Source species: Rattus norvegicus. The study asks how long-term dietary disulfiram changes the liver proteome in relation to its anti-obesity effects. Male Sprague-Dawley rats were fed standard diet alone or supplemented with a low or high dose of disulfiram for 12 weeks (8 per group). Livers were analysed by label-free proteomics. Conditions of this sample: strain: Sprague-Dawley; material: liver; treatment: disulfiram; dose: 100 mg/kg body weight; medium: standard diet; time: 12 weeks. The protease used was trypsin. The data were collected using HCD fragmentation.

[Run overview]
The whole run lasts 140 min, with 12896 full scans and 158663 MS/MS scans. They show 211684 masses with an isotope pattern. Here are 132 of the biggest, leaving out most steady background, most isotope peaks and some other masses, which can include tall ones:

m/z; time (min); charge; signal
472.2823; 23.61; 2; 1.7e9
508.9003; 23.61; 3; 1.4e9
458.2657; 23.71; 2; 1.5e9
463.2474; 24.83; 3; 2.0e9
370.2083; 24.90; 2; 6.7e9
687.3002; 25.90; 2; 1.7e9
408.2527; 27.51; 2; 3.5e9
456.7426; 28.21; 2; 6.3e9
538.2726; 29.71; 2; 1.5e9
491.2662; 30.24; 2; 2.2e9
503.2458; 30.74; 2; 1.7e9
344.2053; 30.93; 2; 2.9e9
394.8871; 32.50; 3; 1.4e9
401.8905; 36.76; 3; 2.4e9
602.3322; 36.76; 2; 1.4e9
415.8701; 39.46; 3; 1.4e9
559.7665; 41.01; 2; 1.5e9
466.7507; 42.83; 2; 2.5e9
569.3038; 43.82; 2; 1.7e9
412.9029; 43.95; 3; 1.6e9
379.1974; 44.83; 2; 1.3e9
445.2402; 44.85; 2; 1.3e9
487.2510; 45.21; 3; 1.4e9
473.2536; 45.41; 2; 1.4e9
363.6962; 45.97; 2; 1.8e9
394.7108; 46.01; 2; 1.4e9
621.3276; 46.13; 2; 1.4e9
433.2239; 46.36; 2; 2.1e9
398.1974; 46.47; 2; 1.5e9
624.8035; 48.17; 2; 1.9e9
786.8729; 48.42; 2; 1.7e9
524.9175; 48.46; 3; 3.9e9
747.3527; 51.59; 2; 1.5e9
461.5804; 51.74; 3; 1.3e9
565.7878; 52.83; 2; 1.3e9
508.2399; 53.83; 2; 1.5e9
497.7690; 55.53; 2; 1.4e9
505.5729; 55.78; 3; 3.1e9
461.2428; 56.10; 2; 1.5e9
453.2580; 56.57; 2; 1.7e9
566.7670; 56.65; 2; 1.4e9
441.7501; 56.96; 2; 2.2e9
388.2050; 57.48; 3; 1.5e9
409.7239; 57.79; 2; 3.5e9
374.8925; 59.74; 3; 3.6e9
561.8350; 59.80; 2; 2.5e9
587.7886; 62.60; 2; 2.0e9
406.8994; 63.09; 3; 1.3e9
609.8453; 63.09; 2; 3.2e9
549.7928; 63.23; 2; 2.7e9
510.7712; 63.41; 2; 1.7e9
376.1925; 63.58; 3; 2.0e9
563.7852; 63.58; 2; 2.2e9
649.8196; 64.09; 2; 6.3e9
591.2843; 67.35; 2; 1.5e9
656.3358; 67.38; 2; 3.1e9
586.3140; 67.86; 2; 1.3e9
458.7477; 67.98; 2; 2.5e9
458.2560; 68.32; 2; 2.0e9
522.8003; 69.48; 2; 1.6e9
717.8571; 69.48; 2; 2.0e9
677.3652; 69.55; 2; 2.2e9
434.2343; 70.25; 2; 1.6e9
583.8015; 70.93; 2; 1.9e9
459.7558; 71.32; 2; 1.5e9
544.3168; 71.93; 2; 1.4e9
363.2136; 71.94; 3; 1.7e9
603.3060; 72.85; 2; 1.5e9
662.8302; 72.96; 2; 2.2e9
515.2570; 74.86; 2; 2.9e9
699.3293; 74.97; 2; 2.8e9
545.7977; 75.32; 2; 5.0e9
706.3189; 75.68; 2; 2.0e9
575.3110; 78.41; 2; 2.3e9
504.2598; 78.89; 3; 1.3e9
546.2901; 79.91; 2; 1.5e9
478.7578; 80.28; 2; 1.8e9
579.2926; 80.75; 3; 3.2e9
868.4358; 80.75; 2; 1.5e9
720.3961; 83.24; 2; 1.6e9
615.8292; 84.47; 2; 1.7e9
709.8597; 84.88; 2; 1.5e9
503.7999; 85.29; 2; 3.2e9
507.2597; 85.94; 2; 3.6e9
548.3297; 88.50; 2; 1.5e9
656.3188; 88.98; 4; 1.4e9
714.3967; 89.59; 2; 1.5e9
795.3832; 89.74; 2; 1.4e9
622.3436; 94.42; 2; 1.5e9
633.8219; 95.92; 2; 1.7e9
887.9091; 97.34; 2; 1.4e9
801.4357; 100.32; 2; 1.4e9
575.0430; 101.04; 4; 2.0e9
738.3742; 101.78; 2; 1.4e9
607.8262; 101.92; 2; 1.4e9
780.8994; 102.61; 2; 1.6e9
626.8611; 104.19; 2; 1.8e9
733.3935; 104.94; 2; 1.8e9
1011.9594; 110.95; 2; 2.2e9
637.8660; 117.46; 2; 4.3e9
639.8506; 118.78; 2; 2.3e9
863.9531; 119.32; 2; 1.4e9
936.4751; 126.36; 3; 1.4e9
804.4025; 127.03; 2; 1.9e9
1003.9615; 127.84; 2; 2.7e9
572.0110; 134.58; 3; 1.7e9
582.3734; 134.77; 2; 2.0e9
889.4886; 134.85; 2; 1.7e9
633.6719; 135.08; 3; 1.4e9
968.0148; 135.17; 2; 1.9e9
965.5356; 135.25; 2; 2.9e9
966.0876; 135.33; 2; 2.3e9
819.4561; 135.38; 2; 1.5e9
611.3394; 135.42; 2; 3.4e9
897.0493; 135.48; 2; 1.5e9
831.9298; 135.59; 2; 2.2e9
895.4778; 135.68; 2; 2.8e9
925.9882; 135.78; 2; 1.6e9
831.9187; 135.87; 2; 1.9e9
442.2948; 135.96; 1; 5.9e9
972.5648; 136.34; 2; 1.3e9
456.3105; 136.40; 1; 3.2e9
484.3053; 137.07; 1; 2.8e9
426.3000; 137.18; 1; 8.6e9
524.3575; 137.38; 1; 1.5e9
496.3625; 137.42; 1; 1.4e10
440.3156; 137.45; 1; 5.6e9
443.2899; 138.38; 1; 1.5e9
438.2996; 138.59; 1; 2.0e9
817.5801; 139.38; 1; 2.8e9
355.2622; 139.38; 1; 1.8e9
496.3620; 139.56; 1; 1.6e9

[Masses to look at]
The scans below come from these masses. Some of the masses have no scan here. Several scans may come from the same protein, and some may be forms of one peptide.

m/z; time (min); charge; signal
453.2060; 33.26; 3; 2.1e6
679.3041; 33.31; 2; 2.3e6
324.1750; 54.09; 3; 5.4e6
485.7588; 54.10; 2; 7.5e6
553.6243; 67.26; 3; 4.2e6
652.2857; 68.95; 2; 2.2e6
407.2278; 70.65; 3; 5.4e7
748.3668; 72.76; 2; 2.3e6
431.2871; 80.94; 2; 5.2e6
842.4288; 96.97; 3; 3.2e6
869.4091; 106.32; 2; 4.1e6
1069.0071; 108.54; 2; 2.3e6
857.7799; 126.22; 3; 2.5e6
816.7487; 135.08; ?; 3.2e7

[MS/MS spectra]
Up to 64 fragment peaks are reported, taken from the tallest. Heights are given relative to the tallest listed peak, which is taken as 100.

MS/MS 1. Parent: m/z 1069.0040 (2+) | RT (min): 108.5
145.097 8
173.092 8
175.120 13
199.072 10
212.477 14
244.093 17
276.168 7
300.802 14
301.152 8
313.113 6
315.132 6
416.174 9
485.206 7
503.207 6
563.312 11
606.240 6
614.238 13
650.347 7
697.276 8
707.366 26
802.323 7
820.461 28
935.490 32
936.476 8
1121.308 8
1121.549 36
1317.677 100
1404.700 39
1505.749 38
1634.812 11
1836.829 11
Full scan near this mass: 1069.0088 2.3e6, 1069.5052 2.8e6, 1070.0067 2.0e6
Fragment matches: 175.120 -> y1 +R | 276.168 -> y2 +T | 563.312 -> y5 +SSL | 650.347 -> y6 +S | 707.366 -> y7 +G | 820.461 -> y8 +L | 935.490 -> y9 +D | 1121.549 -> y10 +W | 1317.677 -> y12 +PV | 1404.700 -> y13 +S | 1505.749 -> y14 +T | 1634.812 -> y15 +E | 1836.829 -> y17 +DS | 173.092 -> b2 +TA | 301.152 -> b3 +Q | 416.174 -> b4 +D | 503.207 -> b5 +S | 485.206 -> b5-H2O | 614.238 -> b6-H2O | 802.323 -> b8-H2O | 145.097 -> a2 | 244.093 -> int(QD) | 315.132 -> int(AQD)
Assignment: TAQDSETSPVWDLGSSSLTR 99%

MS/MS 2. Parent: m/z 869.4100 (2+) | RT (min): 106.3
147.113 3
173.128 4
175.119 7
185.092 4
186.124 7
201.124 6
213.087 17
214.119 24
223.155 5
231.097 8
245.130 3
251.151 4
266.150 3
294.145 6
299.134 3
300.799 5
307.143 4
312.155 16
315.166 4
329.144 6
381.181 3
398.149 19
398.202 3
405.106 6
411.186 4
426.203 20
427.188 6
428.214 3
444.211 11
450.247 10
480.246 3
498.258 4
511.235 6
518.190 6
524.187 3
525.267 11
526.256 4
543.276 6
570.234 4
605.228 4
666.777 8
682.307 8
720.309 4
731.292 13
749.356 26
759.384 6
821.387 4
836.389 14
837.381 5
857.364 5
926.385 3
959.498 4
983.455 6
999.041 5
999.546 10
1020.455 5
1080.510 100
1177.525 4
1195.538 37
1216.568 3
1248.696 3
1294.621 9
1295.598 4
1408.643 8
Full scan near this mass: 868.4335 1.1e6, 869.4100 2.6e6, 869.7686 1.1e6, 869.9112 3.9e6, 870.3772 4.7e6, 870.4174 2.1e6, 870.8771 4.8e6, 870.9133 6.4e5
Fragment matches: 175.119 -> y1 +R | 450.247 -> y3 +QF | 749.356 -> y6 +PSD | 836.389 -> y7 +S | 983.455 -> y8 +F | 1080.510 -> y9 +P | 1195.538 -> y10 +D | 1294.621 -> y11 +V | 1408.643 -> y12 +N | 231.097 -> b2 +ET | 444.211 -> b4 +VN | 543.276 -> b5 +V | 1177.525 -> y10-H2O | 213.087 -> b2-H2O | 312.155 -> b3-H2O | 426.203 -> b4-H2O | 427.188 -> b4-NH3 | 525.267 -> b5-H2O | 526.256 -> b5-NH3 | 173.128 -> int(TV-CO) | 185.092 -> int(SP) | 186.124 -> int(VN-CO) | 201.124 -> int(TV) | 214.119 -> int(VN) | 245.130 -> int(PF) | 315.166 -> int(TVN) | 329.144 -> int(NVD) | 428.214 -> int(VNVD)
Assignment: ETVNVDPFSPSDQFR 99%

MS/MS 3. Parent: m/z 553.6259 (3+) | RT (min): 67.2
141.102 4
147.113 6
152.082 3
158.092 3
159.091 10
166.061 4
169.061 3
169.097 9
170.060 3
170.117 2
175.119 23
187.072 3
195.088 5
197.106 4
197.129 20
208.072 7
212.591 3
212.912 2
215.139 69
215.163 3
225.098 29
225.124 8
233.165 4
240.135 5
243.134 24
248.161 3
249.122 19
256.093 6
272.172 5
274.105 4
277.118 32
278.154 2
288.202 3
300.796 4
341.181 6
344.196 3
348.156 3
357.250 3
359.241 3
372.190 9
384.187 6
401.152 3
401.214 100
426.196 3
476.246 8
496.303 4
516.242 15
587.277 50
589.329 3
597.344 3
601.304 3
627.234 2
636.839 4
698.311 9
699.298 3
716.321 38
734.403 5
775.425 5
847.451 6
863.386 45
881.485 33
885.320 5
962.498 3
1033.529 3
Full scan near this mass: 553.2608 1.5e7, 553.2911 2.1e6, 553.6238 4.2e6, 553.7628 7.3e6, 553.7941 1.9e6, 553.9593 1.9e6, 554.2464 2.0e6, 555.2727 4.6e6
Fragment matches: 175.119 -> y1 +R | 288.202 -> y2 +I | 359.241 -> y3 +A | 496.303 -> y4 +H | 597.344 -> y5 +T | 734.403 -> y6 +H | 962.498 -> y8 +DL | 636.839 -> y12++ | 187.072 -> b2 +EG | 274.105 -> b3 +S | 158.092 -> y1-NH3 | 169.061 -> b2-H2O | 256.093 -> b3-H2O
Assignment: EGSLPAAADLHTHAIR 90%
Probable second peptide in the scan: ELFEADPER (2+, m/z 553.26): 243.134 -> b2 | 401.214 -> y3 | 516.242 -> y4 | 587.277 -> y5 | 716.321 -> y6 | 863.386 -> y7

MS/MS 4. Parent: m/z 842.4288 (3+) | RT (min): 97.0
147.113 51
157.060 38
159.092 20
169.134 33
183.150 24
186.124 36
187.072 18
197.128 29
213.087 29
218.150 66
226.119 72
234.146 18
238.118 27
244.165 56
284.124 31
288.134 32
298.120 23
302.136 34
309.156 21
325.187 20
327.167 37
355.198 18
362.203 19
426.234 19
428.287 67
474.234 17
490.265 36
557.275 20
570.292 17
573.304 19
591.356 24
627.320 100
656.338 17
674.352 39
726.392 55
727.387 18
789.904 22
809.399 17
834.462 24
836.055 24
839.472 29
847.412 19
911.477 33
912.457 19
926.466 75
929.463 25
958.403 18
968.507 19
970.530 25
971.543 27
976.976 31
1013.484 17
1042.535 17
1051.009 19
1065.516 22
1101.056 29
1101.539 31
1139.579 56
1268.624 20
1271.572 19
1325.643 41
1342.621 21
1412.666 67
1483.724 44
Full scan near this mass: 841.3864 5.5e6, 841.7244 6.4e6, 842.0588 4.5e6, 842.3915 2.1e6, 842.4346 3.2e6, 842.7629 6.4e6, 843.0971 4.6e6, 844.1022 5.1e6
Fragment matches: 147.113 -> y1 +K | 234.146 -> y2 +S | 362.203 -> y3 +Q | 490.265 -> y4 +Q | 627.320 -> y5 +H | 726.392 -> y6 +V | 839.472 -> y7 +I | 968.507 -> y8 +E | 1139.579 -> y10 +GN | 570.292 -> y10++ | 1268.624 -> y11 +E | 1325.643 -> y12 +G | 1412.666 -> y13 +S | 1483.724 -> y14 +A | 926.466 -> y18++ | 976.976 -> y19++ +T | 1101.056 -> y21++ +TF | 809.399 -> y23+++ +PQ | 197.128 -> b2 +VP | 325.187 -> b3 +Q | 426.234 -> b4 +T | 573.304 -> b5 +F | 674.352 -> b6 +T | 929.463 -> b9 +PAS | 1065.516 -> y9-NH3 | 789.904 -> y15-H2O++ | 656.338 -> b6-H2O | 911.477 -> b9-H2O | 912.457 -> b9-NH3 | 169.134 -> a2 | 187.072 -> int(GE) | 226.119 -> int(PQ) | 309.156 -> int(PQT-H2O) | 327.167 -> int(PQT) | 474.234 -> int(PQTF)
Assignment: VPQTFTPASLASGEGNEIVHQQSK 99%

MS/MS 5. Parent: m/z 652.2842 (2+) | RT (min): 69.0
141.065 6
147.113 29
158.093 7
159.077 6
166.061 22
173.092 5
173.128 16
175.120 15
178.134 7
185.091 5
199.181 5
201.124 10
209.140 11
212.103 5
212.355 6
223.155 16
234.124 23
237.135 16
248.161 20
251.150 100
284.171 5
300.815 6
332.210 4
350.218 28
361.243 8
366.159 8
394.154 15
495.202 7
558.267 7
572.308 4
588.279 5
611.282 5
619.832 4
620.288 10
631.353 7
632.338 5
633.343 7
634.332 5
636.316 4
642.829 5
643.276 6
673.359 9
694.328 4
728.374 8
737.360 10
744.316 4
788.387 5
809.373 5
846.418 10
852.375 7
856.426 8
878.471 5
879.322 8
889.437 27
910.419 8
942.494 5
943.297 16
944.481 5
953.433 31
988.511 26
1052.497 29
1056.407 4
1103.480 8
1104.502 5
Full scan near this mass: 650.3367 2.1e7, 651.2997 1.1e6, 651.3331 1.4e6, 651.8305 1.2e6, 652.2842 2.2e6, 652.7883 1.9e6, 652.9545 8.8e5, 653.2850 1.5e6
Fragment matches: 147.113 -> y1 +K | 248.161 -> y2 +T | 361.243 -> y3 +I | 809.373 -> y7 | 910.419 -> y8 +T | 394.154 -> b3 +C[Pyro-carbamidomethyl]LH | 495.202 -> b4 +T | 1056.407 -> b9 | 846.418 -> y8-CH4SO | 366.159 -> a3 | 620.288 -> p-CH4SO++ | 643.276 -> p-H2O++
Assignment: C[Pyro-carbamidomethyl]LHTDM[Oxidation]ADITK 40%

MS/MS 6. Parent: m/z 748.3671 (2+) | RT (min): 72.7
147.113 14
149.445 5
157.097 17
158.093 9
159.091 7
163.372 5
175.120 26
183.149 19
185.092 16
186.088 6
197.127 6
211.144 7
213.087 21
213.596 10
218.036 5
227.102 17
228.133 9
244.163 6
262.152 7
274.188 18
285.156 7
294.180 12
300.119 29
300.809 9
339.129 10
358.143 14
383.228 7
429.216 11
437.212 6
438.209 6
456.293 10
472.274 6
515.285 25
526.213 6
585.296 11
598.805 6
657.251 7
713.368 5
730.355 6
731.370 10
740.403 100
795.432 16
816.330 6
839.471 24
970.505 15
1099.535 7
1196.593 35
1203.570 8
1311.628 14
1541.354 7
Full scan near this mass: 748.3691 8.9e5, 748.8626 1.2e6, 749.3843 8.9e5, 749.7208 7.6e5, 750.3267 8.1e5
Fragment matches: 175.120 -> y1 +R | 274.188 -> y2 +V | 515.285 -> y5 +GSP | 740.403 -> y7 +PQ | 839.471 -> y8 +V | 970.505 -> y9 +M | 1099.535 -> y10 +E | 1196.593 -> y11 +P | 598.805 -> y11++ | 1311.628 -> y12 +D | 185.092 -> b2 +SP | 300.119 -> b3 +D | 526.213 -> b5 +PE | 657.251 -> b6 +M | 158.093 -> y1-NH3 | 157.097 -> a2 | 186.088 -> int(QG) | 197.127 -> int(VP) | 213.087 -> int(PD) | 227.102 -> int(PE) | 358.143 -> int(PEM)
Assignment: SPDPEMVPQGSPVR 99%

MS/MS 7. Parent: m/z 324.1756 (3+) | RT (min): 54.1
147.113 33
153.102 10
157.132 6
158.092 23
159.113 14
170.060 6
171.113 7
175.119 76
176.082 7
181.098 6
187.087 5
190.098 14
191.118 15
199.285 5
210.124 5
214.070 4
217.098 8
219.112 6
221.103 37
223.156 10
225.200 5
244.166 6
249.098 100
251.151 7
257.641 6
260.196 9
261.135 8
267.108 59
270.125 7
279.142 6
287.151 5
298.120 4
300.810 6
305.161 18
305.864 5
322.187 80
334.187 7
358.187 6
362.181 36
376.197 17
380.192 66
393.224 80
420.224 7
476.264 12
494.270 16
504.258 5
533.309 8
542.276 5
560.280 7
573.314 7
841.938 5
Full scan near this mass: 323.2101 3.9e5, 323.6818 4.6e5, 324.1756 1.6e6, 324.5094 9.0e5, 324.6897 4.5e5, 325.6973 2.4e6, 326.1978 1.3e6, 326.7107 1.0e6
Fragment matches: 175.119 -> y1 +R | 322.187 -> y2 +F | 393.224 -> y3 +A | 494.270 -> y4 +T | 267.108 -> b2 +EH | 380.192 -> b3 +I | 158.092 -> y1-NH3 | 305.161 -> y2-NH3 | 376.197 -> y3-NH3 | 476.264 -> y4-H2O | 573.314 -> y5-H2O | 249.098 -> b2-H2O | 362.181 -> b3-H2O | 560.280 -> b5-H2O | 191.118 -> int(AF-CO) | 219.112 -> int(AF) | 223.156 -> int(HI-CO) | 251.151 -> int(HI)
Assignment: EHIPTAFR 98%

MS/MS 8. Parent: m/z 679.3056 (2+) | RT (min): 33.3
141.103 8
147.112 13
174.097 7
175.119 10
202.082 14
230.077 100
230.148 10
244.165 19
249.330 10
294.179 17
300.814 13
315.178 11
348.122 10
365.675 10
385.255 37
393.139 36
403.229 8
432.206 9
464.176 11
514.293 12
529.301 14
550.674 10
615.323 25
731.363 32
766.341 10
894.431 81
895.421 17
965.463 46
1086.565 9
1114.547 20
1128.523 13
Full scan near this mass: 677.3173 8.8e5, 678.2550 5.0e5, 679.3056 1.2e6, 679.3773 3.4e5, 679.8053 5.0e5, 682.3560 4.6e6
Fragment matches: 147.112 -> y1 +K | 529.301 -> y4 +RPE | 731.363 -> y6 +SD | 894.431 -> y7 +Y | 965.463 -> y8 +A | 1128.523 -> y9 +Y | 230.077 -> b2 +DN | 393.139 -> b3 +Y | 464.176 -> b4 +A | 202.082 -> a2
Assignment: DNYAYSDRPEK 99%

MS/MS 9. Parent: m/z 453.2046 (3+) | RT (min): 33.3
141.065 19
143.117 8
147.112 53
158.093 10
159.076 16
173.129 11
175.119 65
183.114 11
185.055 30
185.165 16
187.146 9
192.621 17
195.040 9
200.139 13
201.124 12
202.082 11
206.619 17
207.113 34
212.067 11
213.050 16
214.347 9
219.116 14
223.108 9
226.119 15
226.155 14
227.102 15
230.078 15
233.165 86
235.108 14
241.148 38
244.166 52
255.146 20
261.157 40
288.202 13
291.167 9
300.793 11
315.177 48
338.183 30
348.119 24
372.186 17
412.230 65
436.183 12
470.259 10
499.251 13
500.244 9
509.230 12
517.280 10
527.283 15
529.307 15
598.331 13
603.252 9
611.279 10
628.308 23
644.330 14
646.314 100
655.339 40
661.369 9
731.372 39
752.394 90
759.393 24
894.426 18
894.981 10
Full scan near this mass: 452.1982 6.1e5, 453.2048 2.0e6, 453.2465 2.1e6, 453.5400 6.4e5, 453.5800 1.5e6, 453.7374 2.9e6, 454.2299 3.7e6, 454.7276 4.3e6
Same neutral mass as scan 8, at another charge and at about the same time. Shared peaks include scan 8's b2, y1, y4, y6 and y7.
Fragment matches: 147.112 -> y1 +K | 529.307 -> y4 +RPE | 644.330 -> y5 +D | 731.372 -> y6 +S | 894.426 -> y7 +Y | 230.078 -> b2 +DN | 212.067 -> b2-H2O | 213.050 -> b2-NH3 | 202.082 -> a2
Assignment: DNYAYSDRPEK 90%

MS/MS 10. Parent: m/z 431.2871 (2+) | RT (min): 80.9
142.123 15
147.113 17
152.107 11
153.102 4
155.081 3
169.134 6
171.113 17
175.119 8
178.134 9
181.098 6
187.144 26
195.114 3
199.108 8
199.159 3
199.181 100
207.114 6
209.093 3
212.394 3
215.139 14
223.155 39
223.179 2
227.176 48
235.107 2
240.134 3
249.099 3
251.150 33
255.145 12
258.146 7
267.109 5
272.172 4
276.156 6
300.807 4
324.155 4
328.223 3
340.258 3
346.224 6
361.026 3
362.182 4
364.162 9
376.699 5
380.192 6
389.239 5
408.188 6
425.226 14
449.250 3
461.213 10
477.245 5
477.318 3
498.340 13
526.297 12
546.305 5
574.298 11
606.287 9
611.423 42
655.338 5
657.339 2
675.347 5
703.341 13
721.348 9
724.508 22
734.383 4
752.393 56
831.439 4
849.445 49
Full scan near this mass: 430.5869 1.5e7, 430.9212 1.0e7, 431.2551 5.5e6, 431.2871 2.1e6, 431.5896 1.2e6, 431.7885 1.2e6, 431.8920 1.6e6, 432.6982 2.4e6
Fragment matches: 175.119 -> y1 +R | 272.172 -> y2 +P | 498.340 -> y4 +LL | 611.423 -> y5 +L | 724.508 -> y6 +L | 251.150 -> b2 +HL | 477.318 -> b4 +LL | 255.145 -> y2-NH3 | 346.224 -> b3-H2O | 223.155 -> a2 | 340.258 -> int(LLL)
Assignment: HLLLLPR 50%; alternatively HIIIIPR 50%

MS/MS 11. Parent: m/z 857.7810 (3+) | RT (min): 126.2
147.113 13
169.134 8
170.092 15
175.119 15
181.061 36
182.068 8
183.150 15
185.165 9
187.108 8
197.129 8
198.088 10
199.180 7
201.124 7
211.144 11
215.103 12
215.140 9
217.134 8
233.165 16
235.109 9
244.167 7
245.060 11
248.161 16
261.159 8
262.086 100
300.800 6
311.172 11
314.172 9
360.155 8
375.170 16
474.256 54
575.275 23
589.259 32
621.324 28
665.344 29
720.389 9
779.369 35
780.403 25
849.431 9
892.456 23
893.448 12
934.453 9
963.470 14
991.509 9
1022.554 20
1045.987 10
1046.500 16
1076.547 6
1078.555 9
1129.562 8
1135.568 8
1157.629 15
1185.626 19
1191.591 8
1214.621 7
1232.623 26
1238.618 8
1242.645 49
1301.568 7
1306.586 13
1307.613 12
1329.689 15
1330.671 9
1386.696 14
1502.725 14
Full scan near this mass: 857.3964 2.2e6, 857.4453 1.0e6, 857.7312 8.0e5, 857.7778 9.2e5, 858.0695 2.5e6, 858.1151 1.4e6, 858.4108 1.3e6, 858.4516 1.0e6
Fragment matches: 175.119 -> y1 +R | 575.275 -> y5 | 779.369 -> y7 +GF | 892.456 -> y8 +L | 991.509 -> y9 +V | 1078.555 -> y10 +S | 1135.568 -> y11 +G | 1232.623 -> y12 +P | 1329.689 -> y13 +P | 665.344 -> y13++ | 1386.696 -> y14 +G | 1022.554 -> b10 | 1185.626 -> b11 +Y | 1242.645 -> b12 +G | 1214.621 -> y12-H2O | 1157.629 -> a11
Assignment: SRPPLELSAAYGPPGSVLGFPESSR 90%

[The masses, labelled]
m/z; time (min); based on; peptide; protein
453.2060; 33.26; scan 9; DNYAYSDRPEK; Sec16a
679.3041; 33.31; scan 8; DNYAYSDRPEK; Sec16a
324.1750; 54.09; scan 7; EHIPTAFR; Nat8
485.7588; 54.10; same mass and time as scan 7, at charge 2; EHIPTAFR; Nat8
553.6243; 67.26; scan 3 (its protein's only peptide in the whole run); EGSLPAAADLHTHAIR; RCG59831, isoform CRA_b (A6HQX2) (rests on one peptide)
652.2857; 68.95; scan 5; C[Pyro-carbamidomethyl]LHTDM[Oxidation]ADITK (only a guess); Nat8 (or a close relative), if the peptide is right
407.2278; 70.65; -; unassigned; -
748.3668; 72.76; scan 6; SPDPEMVPQGSPVR; Sec16a
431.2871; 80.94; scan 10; HLLLLPR (I or L uncertain); Nat8 (or a close relative)
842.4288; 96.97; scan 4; VPQTFTPASLASGEGNEIVHQQSK; Sec16a
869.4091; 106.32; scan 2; ETVNVDPFSPSDQFR; Sec16a
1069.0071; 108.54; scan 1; TAQDSETSPVWDLGSSSLTR; Sec16a
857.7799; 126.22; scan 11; SRPPLELSAAYGPPGSVLGFPESSR; Sec16a
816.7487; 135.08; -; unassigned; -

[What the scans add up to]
- Scans 1, 2, 4, 6, 8, 9 and 11: 6 peptides of Protein transport protein sec16 (Sec16a, A0A8I5ZTA3). These scans cover residues 264-287, 481-495, 1306-1316, 1976-2000, 2031-2044 and 2067-2086 of its 2366 residues.
- Scans 7 and 10: 2 peptides of N-acetyltransferase 8 (Nat8, Q9QXT3). These scans cover residues 27-41 of its 222 residues. 1 of the peptides could also come from a close relative. Scan 5 may belong here too.